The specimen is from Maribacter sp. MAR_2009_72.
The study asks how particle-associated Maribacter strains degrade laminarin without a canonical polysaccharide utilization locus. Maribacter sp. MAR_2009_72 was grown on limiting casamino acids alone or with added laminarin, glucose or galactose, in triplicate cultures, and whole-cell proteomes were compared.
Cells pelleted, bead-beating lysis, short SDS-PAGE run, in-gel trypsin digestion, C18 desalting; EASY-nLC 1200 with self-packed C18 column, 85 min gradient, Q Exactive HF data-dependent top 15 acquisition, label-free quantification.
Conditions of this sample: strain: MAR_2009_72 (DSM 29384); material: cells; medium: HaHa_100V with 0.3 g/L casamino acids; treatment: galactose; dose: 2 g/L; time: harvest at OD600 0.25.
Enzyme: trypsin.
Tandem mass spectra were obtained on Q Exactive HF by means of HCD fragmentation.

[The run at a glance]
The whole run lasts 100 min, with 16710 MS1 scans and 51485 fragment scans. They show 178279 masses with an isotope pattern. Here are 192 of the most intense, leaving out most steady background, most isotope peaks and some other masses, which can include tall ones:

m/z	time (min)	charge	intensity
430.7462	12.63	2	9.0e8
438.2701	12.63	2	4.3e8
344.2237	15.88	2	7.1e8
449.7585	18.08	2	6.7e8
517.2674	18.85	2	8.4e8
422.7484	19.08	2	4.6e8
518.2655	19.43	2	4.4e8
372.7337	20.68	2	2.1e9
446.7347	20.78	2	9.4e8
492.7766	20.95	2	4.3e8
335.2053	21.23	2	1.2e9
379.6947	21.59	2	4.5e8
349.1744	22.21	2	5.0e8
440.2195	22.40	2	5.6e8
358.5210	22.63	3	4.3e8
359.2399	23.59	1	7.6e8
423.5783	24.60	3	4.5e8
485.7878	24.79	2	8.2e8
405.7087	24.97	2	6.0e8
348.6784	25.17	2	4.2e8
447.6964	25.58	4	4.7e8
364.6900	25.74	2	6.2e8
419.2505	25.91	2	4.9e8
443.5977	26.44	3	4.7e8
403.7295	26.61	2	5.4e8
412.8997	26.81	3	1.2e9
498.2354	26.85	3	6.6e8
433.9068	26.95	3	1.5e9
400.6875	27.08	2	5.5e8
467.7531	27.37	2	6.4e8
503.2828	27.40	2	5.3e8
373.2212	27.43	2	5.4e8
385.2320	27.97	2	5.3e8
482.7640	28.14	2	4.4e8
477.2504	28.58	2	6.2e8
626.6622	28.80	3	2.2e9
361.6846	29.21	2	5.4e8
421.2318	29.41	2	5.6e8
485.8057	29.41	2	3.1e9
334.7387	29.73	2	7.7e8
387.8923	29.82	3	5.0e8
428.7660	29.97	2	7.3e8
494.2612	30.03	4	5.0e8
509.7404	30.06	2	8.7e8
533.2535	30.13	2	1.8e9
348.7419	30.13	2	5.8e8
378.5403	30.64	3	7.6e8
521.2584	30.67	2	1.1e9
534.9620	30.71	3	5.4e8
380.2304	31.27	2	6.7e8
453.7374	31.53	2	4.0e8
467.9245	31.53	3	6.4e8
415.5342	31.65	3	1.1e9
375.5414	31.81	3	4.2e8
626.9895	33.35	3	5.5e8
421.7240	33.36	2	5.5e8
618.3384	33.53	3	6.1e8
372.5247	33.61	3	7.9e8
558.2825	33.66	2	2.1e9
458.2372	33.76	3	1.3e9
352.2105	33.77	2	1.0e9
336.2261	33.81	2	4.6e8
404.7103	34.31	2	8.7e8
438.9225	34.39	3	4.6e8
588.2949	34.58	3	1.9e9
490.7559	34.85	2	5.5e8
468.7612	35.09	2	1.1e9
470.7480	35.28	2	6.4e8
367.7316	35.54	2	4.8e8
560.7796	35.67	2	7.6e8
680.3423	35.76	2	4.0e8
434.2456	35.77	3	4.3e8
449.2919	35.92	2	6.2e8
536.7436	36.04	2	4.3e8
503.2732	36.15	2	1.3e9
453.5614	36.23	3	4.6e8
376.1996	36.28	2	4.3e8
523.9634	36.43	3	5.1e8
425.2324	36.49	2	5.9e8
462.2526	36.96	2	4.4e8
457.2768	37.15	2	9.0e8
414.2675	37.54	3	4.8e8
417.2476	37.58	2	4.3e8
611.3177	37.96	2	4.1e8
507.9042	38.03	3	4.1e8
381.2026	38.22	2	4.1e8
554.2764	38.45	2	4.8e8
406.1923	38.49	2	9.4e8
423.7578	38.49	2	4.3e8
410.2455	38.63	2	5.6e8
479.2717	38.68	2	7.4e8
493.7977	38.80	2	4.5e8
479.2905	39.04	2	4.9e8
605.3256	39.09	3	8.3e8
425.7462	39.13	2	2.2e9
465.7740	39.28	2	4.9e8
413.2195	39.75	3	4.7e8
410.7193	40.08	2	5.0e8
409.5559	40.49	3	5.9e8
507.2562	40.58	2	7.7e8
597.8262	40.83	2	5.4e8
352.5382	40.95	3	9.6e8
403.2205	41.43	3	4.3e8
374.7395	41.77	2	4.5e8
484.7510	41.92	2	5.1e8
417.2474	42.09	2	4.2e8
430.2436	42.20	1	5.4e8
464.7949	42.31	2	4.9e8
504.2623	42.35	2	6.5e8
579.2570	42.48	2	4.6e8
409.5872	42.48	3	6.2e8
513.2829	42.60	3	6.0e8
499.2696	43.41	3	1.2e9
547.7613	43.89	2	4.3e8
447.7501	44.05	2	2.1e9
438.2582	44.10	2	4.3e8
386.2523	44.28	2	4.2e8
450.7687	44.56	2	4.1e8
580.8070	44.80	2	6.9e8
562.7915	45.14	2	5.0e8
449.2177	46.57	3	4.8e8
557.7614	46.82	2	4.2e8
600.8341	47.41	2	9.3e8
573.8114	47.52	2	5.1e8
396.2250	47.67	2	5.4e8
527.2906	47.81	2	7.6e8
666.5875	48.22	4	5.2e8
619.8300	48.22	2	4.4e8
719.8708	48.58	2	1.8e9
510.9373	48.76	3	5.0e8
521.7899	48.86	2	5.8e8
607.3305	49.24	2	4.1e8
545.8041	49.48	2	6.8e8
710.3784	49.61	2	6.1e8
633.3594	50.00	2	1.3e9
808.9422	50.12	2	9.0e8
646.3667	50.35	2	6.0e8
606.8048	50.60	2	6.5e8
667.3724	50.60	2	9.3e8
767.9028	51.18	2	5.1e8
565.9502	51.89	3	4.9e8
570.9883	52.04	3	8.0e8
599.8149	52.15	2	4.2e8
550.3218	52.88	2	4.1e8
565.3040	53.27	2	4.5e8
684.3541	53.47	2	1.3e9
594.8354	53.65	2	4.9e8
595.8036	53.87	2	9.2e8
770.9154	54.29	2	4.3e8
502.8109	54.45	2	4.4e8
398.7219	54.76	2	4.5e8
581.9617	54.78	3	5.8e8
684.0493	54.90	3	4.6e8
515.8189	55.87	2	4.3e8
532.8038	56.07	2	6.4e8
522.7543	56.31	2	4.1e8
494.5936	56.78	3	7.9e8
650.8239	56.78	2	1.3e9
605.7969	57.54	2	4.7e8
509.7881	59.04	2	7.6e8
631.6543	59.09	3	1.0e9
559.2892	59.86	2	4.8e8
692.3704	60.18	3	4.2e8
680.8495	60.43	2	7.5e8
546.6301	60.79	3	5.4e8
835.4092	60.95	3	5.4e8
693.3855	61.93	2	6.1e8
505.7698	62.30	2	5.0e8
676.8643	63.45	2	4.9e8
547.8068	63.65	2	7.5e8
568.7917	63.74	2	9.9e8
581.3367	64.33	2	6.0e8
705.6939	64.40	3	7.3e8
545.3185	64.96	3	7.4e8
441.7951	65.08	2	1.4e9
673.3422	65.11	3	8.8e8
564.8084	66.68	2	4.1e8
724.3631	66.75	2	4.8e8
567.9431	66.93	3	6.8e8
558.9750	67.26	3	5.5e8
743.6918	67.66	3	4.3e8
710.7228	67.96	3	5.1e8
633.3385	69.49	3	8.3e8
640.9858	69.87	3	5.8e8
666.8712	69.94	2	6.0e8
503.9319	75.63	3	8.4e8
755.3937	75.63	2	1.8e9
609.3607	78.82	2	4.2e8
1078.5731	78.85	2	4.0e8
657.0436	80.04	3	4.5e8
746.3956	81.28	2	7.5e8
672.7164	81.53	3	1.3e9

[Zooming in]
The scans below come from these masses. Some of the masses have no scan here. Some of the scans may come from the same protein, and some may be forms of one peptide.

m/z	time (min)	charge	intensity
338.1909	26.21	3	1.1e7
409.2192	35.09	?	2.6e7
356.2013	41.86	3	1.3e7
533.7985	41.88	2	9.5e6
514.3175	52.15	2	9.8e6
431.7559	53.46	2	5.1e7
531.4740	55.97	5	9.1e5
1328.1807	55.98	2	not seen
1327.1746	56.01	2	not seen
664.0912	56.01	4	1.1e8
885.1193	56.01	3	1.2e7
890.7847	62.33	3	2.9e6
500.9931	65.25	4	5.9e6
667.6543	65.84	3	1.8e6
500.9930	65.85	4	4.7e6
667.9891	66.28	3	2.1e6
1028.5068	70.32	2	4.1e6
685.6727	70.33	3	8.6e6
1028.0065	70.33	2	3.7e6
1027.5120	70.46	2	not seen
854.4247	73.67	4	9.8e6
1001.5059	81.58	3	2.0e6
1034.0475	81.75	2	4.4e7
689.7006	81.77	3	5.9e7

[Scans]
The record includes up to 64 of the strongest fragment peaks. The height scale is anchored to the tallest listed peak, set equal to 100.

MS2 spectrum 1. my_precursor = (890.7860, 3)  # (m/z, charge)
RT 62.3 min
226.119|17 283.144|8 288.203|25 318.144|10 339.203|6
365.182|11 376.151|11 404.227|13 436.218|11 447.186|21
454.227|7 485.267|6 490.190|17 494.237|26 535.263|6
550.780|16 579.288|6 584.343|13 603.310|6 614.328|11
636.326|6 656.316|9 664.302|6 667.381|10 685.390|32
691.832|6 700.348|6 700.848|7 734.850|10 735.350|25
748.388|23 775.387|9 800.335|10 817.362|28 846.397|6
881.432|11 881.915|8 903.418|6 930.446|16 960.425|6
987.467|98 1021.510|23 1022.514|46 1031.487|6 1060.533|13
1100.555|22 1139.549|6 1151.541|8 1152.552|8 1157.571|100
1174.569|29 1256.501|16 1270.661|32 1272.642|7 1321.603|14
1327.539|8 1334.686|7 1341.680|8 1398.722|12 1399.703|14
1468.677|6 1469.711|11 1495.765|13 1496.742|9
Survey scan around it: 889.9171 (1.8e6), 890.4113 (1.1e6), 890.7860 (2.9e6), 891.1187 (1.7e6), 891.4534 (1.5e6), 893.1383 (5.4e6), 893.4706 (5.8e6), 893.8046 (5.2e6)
Candidate peptides:
  AGLKDVTPYDNPGALGLGIHEM[Oxidation]GTAR picked at isotope +1: 0.75
  AGLKDVTPYDNPGALGLGIH[Oxidation]EMGTAR picked at isotope +1: 0.20
Fragment matches, assuming the first:
y4+	404.227
y7+	817.362
y8+	930.446
y9+	987.467
y9++	494.237
y10+	1100.555
y10++	550.780
y11+	1157.571
y11++	579.288
y12+	1270.661
y13+	1341.680
y14+	1398.722
y15+	1495.765
y15++	748.388
b5+	485.267
b6+	584.343
b7+	685.390
b10+	1060.533
b11+	1174.569
b12++	636.326
b14+	1399.703
b14++	700.348
y7-NH3+	800.335
y11-H2O+	1139.549
b7-H2O+	667.381
b13-NH3++	656.316
b14-NH3++	691.832
int(PGA)	226.119
int(PGAL)	339.203
int(PYD)	376.151
int(PYDN)	490.190
b14++ iso1	700.848

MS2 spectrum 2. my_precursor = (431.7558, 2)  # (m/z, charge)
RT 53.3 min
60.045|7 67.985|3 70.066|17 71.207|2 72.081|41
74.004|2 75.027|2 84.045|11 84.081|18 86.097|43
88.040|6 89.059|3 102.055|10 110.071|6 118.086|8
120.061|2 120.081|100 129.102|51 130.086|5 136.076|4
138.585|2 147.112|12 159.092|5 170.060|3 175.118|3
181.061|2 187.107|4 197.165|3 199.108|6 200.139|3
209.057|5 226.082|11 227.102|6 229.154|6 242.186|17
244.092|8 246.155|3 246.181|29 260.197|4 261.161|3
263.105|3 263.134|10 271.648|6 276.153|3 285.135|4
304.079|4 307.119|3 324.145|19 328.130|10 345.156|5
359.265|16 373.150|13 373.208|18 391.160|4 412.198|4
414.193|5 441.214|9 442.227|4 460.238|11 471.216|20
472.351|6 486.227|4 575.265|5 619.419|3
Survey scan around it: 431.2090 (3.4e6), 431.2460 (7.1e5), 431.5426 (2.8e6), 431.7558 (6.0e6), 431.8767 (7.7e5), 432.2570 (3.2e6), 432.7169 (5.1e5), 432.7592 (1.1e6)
Candidate peptides:
  ENFLLKV: 0.95
Fragment matches:
y1+	118.086
y2+	246.181
y3+	359.265
y4+	472.351
y5+	619.419
b2+	244.092
b3+	391.160
y2-NH3+	229.154
b2-H2O+	226.082
b3-H2O+	373.150
a1+	102.055
int(LK)	242.186
int(FL)	261.161
immonium V	72.081
immonium E-H2O	84.045
immonium K-NH3	84.081
immonium L/I	86.097
immonium F	120.081
Probably co-isolated: WHFVFDSPEK (3+), giving y1+ 147.112, y2+ 276.153, b2+ 324.145, y3+ 373.208, y4+ 460.238, b3+ 471.216, y5+ 575.265

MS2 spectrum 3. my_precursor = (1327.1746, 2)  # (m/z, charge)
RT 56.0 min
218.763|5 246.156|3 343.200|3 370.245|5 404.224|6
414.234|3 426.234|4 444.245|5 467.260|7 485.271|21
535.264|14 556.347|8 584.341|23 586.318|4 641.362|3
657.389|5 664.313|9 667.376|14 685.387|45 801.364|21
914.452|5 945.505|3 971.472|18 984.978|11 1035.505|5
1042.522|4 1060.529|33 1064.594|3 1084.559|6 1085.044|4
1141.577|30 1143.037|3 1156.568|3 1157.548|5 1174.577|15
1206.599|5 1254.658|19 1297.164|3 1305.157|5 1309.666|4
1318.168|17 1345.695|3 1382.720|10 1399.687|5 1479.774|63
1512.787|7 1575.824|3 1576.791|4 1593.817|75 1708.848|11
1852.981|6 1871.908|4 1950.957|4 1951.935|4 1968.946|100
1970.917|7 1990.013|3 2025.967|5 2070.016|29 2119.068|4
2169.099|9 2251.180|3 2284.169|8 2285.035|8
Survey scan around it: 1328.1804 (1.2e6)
Candidate peptides:
  AGLKDVTPYDNPGALGLGIHEMGTAR: 0.99
Fragment matches:
y2+	246.156
y4+	404.224
y5+	535.264
y6+	664.313
y7+	801.364
y8+	914.452
y9+	971.472
y10+	1084.559
y11+	1141.577
y12+	1254.658
y14+	1382.720
y15+	1479.774
y16+	1593.817
y17+	1708.848
y18+	1871.908
y19+	1968.946
y19++	984.978
y20+	2070.016
y20++	1035.505
y21+	2169.099
y21++	1085.044
y23++	1206.599
b4+	370.245
b5+	485.271
b6+	584.341
b7+	685.387
b9+	945.505
b10+	1060.529
b11+	1174.577
b14+	1399.687
b15+	1512.787
b19+	1852.981
b21+	2119.068
y16-H2O+	1575.824
y16-NH3+	1576.791
y19-H2O+	1950.957
y19-NH3+	1951.935
b5-H2O+	467.260
b7-H2O+	667.376
b10-H2O+	1042.522
b11-H2O+	1156.568
b11-NH3+	1157.548
a6+	556.347
a7+	657.389
parent-H2O++	1318.168
int(KDV)	343.200
int(GLKD)	414.234
int(KDVT)	444.245

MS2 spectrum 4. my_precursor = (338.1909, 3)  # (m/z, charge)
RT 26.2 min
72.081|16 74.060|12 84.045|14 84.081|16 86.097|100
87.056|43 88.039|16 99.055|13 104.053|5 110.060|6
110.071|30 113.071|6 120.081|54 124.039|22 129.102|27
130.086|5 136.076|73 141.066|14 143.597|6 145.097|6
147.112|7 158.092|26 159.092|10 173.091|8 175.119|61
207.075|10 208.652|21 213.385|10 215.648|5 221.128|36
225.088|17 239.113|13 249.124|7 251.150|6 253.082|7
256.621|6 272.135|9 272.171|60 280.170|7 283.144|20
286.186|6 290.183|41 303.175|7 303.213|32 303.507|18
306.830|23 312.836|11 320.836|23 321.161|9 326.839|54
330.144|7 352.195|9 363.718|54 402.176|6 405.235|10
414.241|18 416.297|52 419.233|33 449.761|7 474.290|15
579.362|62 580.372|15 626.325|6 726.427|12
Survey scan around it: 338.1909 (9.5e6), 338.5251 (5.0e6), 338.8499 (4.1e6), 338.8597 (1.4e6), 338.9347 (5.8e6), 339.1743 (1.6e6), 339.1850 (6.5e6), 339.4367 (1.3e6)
Candidate peptides:
  NATFYLKR: 0.99
Fragment matches:
y1+	175.119
y2+	303.213
y3+	416.297
y3++	208.652
y4+	579.362
y4++	290.183
y5+	726.427
y5++	363.718
y6++	414.241
y7++	449.761
y2-NH3+	286.186
y2-NH3++	143.597
y6-H2O++	405.235
a1+	87.056
a2+	158.092
int(AT-CO)	145.097
int(AT)	173.091
int(TF-CO)	221.128
int(TF)	249.124
immonium T	74.060
immonium K-NH3	84.081
immonium L/I	86.097
immonium F	120.081
immonium Y	136.076

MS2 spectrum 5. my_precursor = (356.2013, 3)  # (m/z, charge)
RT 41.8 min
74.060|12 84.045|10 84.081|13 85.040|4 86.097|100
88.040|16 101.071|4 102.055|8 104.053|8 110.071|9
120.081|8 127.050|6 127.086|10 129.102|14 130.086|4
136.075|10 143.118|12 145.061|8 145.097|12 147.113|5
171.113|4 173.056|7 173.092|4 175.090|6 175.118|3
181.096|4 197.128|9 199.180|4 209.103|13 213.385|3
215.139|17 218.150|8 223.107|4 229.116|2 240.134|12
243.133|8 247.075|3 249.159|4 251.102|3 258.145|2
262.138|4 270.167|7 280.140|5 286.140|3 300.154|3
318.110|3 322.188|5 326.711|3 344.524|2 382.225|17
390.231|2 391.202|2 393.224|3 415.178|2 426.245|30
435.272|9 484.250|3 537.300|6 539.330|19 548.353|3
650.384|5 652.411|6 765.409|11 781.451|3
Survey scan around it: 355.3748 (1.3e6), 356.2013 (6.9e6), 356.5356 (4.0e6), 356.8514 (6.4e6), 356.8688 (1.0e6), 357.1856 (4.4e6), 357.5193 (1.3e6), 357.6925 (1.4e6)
Candidate peptides:
  DGLELIAHAK: 0.99
Fragment matches:
y1+	147.113
y1++	74.060
y2+	218.150
y4+	426.245
y5+	539.330
y5++	270.167
y6+	652.411
y6++	326.711
y7+	781.451
b2+	173.056
b3+	286.140
b4+	415.178
y1-H2O+	129.102
y1-NH3+	130.086
y7-H2O++	382.225
a1+	88.040
a2+	145.061
a3+	258.145
int(GL-CO)	143.118
int(GL)	171.113
int(AH)	209.103
int(LE-CO)	215.139
int(LE)	243.133
int(AHA)	280.140
int(GLE)	300.154
int(IAH)	322.188
int(IAHA)	393.224
int(LIAH)	435.272
immonium E-H2O	84.045
immonium K-NH3	84.081
immonium L/I	86.097
immonium E	102.055
immonium H	110.071

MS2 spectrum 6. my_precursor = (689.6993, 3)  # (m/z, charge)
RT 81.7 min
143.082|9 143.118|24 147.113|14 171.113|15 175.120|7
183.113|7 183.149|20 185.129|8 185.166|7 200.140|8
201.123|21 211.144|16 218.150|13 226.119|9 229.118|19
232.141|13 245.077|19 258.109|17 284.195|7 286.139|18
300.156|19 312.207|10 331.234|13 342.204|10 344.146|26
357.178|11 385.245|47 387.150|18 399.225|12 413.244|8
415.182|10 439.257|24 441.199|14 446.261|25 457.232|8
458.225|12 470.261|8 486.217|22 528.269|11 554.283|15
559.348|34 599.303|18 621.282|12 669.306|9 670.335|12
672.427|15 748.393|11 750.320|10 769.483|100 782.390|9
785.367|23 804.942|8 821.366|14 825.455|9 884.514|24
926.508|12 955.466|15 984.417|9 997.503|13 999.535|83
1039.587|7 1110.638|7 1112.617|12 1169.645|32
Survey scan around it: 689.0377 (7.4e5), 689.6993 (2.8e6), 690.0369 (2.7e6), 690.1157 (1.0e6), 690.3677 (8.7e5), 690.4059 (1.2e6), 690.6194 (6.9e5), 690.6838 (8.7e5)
Candidate peptides:
  AADEVLADLGIDDPILDIAK: 0.99
Fragment matches:
y1+	147.113
y2+	218.150
y3+	331.234
y4+	446.261
y5+	559.348
y6+	672.427
y7+	769.483
y7++	385.245
y8+	884.514
y9+	999.535
y10+	1112.617
y11+	1169.645
b2+	143.082
b3+	258.109
b4+	387.150
b5+	486.217
b6+	599.303
b7+	670.335
b8+	785.367
b10+	955.466
y2-H2O+	200.140
y2-NH3+	201.123
a5+	458.225
int(LG-CO)	143.118
int(LG)	171.113
int(PI-CO)	183.149
int(LA)	185.129
int(PI)	211.144
int(EV)	229.118
int(DE)	245.077
int(VLA)	284.195
int(DLG)	286.139
int(LAD)	300.156
int(EVL)	342.204
int(DEV)	344.146
int(ADLG)	357.178
int(VLAD)	399.225
int(ADEV)	415.182
int(DPIL)	439.257
int(IDDP)	441.199
int(DEVL)	457.232

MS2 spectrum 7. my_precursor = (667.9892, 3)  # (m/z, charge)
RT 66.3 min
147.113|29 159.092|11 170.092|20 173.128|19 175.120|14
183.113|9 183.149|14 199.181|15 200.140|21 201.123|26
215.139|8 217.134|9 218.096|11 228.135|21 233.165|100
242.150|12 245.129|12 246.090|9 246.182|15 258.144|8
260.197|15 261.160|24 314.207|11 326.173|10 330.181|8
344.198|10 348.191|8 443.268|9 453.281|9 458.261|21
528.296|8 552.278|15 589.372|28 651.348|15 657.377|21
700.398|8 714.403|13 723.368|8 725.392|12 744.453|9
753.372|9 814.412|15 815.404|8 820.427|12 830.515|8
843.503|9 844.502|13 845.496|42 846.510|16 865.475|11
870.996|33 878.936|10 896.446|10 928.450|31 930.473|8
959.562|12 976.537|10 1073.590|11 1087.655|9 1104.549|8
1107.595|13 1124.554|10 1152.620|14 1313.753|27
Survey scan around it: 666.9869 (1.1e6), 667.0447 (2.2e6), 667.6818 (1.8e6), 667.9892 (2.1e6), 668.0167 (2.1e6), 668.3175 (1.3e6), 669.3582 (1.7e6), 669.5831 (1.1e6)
Candidate peptides:
  NMGAWSHLLMHFSDVQK picked at isotope +1: 0.70
Fragment matches:
y1+	147.113
y6+	723.368
y9+	1104.549
y13++	814.412
b2+	246.090
y2-NH3+	258.144
a2+	218.096
immonium W	159.092

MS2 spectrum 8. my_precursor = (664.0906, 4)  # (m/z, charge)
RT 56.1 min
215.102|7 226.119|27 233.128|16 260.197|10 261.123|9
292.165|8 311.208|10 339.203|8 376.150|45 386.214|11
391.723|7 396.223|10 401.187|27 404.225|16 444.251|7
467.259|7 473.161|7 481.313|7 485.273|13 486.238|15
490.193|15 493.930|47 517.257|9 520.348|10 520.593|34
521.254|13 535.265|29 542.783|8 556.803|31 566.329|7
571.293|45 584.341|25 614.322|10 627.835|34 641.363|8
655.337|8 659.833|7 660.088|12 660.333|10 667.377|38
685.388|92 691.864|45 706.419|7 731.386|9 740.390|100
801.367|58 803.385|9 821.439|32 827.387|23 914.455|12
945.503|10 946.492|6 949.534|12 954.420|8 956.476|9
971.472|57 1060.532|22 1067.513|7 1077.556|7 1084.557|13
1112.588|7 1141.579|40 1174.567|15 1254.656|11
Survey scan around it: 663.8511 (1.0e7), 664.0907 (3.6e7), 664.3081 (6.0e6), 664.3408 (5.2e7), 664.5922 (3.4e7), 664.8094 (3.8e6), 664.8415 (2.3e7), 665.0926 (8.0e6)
The same neutral mass as scan 3, at another charge and at about the same time. Shared peaks include that scan's y4+, y5+, y7+, y8+, y9+, y10+, y11+ and y12+.
Candidate peptides:
  AGLKDVTPYDNPGALGLGIHEMGTAR: 0.99
Fragment matches:
y4+	404.225
y5+	535.265
y7+	801.367
y7++	401.187
y8+	914.455
y9+	971.472
y9++	486.238
y10+	1084.557
y10++	542.783
y11+	1141.579
y11++	571.293
y12+	1254.656
y12++	627.835
y14++	691.864
y15++	740.390
y15+++	493.930
b5+	485.273
b6+	584.341
b7+	685.388
b8++	391.723
b9+	945.503
b10+	1060.532
b11+	1174.567
y4-H2O+	386.214
y5-H2O+	517.257
y15-H2O++	731.386
b5-H2O+	467.259
b6-H2O+	566.329
b7-H2O+	667.377
parent-NH3++++	659.833
int(DV)	215.102
int(PGA)	226.119
int(PY-CO)	233.128
int(PY)	261.123
int(PGAL)	339.203
int(PYD)	376.150
int(PGALG)	396.223
int(PYDN)	490.193
parent-NH3++++ iso1	660.088
parent-NH3++++ iso2	660.333

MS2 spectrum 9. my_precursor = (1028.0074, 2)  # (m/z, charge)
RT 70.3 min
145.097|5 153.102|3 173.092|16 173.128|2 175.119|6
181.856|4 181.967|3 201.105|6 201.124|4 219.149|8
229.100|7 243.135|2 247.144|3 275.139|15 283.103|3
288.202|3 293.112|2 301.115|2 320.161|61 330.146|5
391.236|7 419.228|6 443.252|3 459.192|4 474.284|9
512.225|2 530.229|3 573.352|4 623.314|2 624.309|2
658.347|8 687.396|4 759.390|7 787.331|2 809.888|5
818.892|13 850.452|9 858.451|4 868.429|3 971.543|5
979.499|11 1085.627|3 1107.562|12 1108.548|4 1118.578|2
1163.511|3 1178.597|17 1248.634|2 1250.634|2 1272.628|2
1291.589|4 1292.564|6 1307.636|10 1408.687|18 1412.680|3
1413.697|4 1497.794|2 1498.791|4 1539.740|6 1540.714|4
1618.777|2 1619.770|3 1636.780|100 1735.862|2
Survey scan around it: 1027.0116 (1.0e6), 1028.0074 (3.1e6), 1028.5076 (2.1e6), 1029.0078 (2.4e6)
Candidate peptides:
  TAFVPMTQ[Deamidated]AQEYNVWLR: 0.99
Fragment matches:
y1+	175.119
y2+	288.202
y3+	474.284
y4+	573.352
y5+	687.396
y6+	850.452
y7+	979.499
y8+	1107.562
y9+	1178.597
y10+	1307.636
y11+	1408.687
y12+	1539.740
y13+	1636.780
y13++	818.892
y14+	1735.862
y14++	868.429
b2+	173.092
b3+	320.161
b4+	419.228
y13-H2O+	1618.777
y13-NH3+	1619.770
y13-H2O++	809.888
a2+	145.097
a4+	391.236
int(PM-CO)	201.105
int(FV-CO)	219.149
int(PM)	229.100
int(FV)	247.144
int(EY)	293.112
int(PMT)	330.146
int(PMTQ[Deamidated])	459.192
int(PMTQ[Deamidated]A)	530.229

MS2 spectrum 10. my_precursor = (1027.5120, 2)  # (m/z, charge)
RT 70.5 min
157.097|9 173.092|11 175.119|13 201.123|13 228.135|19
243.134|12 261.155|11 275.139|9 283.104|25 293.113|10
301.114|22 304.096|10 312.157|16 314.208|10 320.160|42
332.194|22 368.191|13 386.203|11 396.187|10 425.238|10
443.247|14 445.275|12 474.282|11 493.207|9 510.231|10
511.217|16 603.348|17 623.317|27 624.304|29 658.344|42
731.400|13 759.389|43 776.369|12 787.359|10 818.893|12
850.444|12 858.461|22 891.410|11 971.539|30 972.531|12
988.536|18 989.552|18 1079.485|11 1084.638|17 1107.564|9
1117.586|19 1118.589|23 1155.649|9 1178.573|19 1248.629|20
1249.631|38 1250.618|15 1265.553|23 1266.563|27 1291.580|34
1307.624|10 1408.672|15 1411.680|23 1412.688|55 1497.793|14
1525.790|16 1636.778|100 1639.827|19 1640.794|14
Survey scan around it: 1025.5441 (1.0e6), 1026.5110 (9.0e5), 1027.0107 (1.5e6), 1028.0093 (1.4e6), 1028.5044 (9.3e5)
Compared with scan 9, the neutral mass is about 0.99 Da lighter. The peaks in common include scan 9's b2+, b3+, y1+, y3+ and y8+.
Candidate peptides:
  TAFVPMTQAQEYNVWLR: 0.80
Fragment matches:
y1+	175.119
y3+	474.282
y8+	1107.564
b2+	173.092
b3+	320.160
Probably co-isolated: SLLELGGNNAIIVTPDADLK (2+), giving b2+ 201.123, b3+ 314.208, b4+ 443.247, y6+ 658.344, y7+ 759.389, y8+ 858.461, y9+ 971.539, y15+ 1497.793

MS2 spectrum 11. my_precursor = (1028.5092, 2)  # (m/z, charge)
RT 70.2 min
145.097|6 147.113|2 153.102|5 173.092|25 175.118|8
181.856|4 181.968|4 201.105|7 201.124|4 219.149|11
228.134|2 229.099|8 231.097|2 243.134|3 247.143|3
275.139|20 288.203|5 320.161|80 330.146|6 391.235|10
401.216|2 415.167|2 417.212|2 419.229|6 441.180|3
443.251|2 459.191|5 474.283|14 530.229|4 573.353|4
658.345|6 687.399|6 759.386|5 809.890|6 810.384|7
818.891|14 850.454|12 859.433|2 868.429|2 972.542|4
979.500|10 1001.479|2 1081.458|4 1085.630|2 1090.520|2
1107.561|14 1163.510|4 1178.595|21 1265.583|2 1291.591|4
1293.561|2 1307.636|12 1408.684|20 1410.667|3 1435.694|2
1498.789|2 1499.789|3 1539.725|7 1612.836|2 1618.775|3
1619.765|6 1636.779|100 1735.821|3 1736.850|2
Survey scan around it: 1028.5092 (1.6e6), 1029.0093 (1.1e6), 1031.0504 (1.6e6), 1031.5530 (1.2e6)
Candidate peptides:
  TAFVPMTQ[Deamidated]AQEYNVWLR picked at isotope +1: 0.90
Fragment matches:
y1+	175.118
y2+	288.203
y3+	474.283
y4+	573.353
y5+	687.399
y6+	850.454
y7+	979.500
y8+	1107.561
y9+	1178.595
y10+	1307.636
y11+	1408.684
y12+	1539.725
y13+	1636.779
y13++	818.891
y14++	868.429
b2+	173.092
b3+	320.161
b4+	419.229
y13-H2O+	1618.775
y13-NH3+	1619.765
y13-H2O++	809.890
y13-NH3++	810.384
b4-H2O+	401.216
a2+	145.097
a4+	391.235
int(PM-CO)	201.105
int(FV-CO)	219.149
int(PM)	229.099
int(TQ[Deamidated])	231.097
int(FV)	247.143
int(PMT)	330.146
int(PMTQ[Deamidated])	459.191
int(PMTQ[Deamidated]A)	530.229

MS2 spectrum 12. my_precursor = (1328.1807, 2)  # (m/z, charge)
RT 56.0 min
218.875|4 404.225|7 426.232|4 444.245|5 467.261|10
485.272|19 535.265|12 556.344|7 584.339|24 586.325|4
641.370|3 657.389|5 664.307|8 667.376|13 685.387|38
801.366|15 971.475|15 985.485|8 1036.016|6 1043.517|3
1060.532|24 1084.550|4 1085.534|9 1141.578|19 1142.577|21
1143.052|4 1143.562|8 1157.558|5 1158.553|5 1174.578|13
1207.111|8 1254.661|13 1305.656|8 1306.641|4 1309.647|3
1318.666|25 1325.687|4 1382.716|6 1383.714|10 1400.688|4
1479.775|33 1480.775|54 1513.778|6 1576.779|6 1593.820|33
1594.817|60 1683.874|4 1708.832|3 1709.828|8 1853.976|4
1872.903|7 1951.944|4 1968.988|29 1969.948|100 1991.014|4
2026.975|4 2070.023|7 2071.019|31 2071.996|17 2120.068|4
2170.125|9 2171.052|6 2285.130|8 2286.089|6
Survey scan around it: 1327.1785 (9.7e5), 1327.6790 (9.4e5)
Candidate peptides:
  AGLKDVTPYDN[Deamidated]PGALGLGIHEMGTAR picked at isotope +1: 0.90
Fragment matches:
y4+	404.225
y5+	535.265
y6+	664.307
y7+	801.366
y9+	971.475
y10+	1084.550
y11+	1141.578
y12+	1254.661
y13+	1325.687
y14+	1382.716
y15+	1479.775
y16+	1594.817
y17+	1709.828
y18+	1872.903
y19+	1969.948
y19++	985.485
y20+	2071.019
y20++	1036.016
y21++	1085.534
y22+	2285.130
y22++	1143.052
y23++	1207.111
b5+	485.272
b6+	584.339
b7+	685.387
b10+	1060.532
b14+	1400.688
b15+	1513.778
b17+	1683.874
b19+	1853.976
b20+	1991.014
b21+	2120.068
y16-H2O+	1576.779
y19-H2O+	1951.944
b5-H2O+	467.261
b7-H2O+	667.376
b10-NH3+	1043.517
b11-H2O+	1157.558
b11-NH3+	1158.553
a6+	556.344
a7+	657.389
parent-H2O++	1318.666
int(KDVT)	444.245
y11+ iso1	1142.577
y22++ iso1	1143.562
y14+ iso1	1383.714
y15+ iso1	1480.775

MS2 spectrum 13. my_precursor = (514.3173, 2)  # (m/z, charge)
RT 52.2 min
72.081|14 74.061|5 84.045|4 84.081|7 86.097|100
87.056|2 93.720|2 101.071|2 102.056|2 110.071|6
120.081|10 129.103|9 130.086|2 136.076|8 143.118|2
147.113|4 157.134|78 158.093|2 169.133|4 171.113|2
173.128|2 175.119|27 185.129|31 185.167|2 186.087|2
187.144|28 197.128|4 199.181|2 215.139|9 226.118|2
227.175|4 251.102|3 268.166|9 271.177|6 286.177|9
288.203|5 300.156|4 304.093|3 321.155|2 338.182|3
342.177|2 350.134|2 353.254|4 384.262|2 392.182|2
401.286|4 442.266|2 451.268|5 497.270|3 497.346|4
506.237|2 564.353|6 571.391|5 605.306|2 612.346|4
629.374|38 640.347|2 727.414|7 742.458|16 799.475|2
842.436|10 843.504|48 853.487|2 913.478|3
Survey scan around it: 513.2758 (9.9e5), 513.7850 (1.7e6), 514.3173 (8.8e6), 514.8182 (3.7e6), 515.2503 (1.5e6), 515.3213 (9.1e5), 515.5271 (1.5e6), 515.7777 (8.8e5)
Candidate peptides:
  AITINNLLR: 0.99
Fragment matches:
y1+	175.119
y2+	288.203
y3+	401.286
y5+	629.374
y6+	742.458
y7+	843.504
b2+	185.129
b3+	286.177
y1-NH3+	158.093
y2-NH3+	271.177
y3-NH3+	384.262
y5-NH3+	612.346
b3-H2O+	268.166
a2+	157.134
int(IT-CO)	187.144
int(IT-H2O)	197.128
int(LL-CO)	199.181
int(IT)	215.139
int(LL)	227.175
int(INN)	342.177
int(ITIN)	442.266
immonium T	74.061
immonium L/I	86.097
immonium N	87.056

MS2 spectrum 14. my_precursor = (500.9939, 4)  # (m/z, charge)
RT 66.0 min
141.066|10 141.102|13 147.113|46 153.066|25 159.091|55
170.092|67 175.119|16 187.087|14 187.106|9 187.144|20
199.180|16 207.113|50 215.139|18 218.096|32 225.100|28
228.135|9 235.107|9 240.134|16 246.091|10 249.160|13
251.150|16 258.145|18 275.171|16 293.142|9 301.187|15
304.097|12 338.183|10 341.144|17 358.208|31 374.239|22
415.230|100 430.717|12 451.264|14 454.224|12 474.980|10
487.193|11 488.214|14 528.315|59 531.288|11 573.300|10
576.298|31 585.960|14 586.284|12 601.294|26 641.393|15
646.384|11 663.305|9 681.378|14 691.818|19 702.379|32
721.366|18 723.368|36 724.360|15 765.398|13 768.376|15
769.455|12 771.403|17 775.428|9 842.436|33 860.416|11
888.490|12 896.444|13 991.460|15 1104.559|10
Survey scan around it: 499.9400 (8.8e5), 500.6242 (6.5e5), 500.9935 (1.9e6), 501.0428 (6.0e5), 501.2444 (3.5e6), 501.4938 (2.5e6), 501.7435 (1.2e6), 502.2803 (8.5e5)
Candidate peptides:
  NMGAWSHLLMHFSDVQK: 0.99
Fragment matches:
y1+	147.113
y2+	275.171
y3+	374.239
y5+	576.298
y6+	723.368
y7++	430.717
y8+	991.460
y9+	1104.559
y12++	721.366
y15+++	585.960
b2+	246.091
y2-NH3+	258.145
a2+	218.096
int(SHL)	338.183
int(SHLL)	451.264
int(HFSD)	487.193
immonium W	159.091

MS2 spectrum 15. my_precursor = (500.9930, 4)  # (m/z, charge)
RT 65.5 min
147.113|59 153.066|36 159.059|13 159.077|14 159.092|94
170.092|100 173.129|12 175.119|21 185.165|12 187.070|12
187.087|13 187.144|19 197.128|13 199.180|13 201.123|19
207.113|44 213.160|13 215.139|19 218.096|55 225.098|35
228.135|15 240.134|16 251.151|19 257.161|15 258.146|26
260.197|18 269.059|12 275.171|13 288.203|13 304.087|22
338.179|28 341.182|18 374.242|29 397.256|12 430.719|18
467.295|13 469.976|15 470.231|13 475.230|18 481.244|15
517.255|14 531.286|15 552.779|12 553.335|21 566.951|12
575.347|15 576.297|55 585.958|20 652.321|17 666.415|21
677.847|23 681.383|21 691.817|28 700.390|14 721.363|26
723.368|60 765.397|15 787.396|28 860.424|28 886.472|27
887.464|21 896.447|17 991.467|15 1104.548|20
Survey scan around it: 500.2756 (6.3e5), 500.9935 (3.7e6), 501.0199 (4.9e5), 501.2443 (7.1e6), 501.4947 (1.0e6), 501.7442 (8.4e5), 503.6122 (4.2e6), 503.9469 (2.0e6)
Same precursor as scan 14. Recurring here: that scan's y3+, y5+, y6+, y7++, y8+, y9+, y12++ and y15+++.
Candidate peptides:
  NMGAWSHLLMHFSDVQK: 0.99
Fragment matches:
y1+	147.113
y2+	275.171
y3+	374.242
y5+	576.297
y6+	723.368
y7+	860.424
y7++	430.719
y8+	991.467
y9+	1104.548
y9++	552.779
y11++	677.847
y12++	721.363
y12+++	481.244
y14+++	566.951
y15+++	585.958
y2-H2O+	257.161
y2-NH3+	258.146
a2+	218.096
int(SHL)	338.179
immonium W	159.092

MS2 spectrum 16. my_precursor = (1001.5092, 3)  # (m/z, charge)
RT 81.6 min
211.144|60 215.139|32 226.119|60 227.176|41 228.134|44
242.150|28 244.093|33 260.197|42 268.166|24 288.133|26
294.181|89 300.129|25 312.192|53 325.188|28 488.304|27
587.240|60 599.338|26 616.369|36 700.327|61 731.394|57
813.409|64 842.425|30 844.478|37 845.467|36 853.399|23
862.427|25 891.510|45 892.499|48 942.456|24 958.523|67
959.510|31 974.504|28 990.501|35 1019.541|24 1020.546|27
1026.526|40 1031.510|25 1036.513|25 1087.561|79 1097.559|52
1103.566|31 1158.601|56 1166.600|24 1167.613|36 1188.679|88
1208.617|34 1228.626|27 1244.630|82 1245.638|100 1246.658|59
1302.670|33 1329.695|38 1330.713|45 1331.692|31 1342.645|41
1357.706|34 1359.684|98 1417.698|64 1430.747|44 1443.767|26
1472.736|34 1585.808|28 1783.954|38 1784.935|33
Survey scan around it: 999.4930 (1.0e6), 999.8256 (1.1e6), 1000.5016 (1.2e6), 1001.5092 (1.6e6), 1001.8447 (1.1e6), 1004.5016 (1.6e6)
Candidate peptides:
  TKIGDFNVDIAQDPMIFANVLLGTEHGS: 0.90
Fragment matches:
y3+	300.129
y6+	587.240
y7+	700.327
y8+	813.409
y10+	1026.526
y11+	1097.559
y12+	1244.630
y13+	1357.706
y15+	1585.808
b9+	990.501
b10+	1103.566
b12+	1302.670
b13+	1417.698
b22++	1208.617
b23-NH3++	1228.626
y12+ iso1	1245.638

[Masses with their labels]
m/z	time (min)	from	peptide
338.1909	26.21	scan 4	NATFYLKR
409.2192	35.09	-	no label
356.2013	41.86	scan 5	DGLELIAHAK
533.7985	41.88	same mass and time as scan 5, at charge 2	DGLELIAHAK
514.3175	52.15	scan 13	AITINNLLR
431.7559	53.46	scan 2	ENFLLKV
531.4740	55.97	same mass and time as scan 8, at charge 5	AGLKDVTPYDNPGALGLGIHEMGTAR
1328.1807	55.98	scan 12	AGLKDVTPYDN[Deamidated]PGALGLGIHEMGTAR picked at isotope +1
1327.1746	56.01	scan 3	AGLKDVTPYDNPGALGLGIHEMGTAR
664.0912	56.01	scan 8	AGLKDVTPYDNPGALGLGIHEMGTAR
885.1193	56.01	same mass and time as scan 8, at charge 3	AGLKDVTPYDNPGALGLGIHEMGTAR
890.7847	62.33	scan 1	AGLKDVTPYDNPGALGLGIHEM[Oxidation]GTAR picked at isotope +1 (site uncertain)
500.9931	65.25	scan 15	NMGAWSHLLMHFSDVQK
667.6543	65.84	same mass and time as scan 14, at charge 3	NMGAWSHLLMHFSDVQK
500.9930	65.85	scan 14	NMGAWSHLLMHFSDVQK
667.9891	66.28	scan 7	NMGAWSHLLMHFSDVQK picked at isotope +1 (uncertain)
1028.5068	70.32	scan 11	TAFVPMTQ[Deamidated]AQEYNVWLR picked at isotope +1
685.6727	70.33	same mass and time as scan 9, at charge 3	TAFVPMTQ[Deamidated]AQEYNVWLR
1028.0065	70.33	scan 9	TAFVPMTQ[Deamidated]AQEYNVWLR
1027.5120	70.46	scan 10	TAFVPMTQAQEYNVWLR (uncertain)
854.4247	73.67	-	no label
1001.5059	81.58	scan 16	TKIGDFNVDIAQDPMIFANVLLGTEHGS
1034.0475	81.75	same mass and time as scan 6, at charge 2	AADEVLADLGIDDPILDIAK
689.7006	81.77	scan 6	AADEVLADLGIDDPILDIAK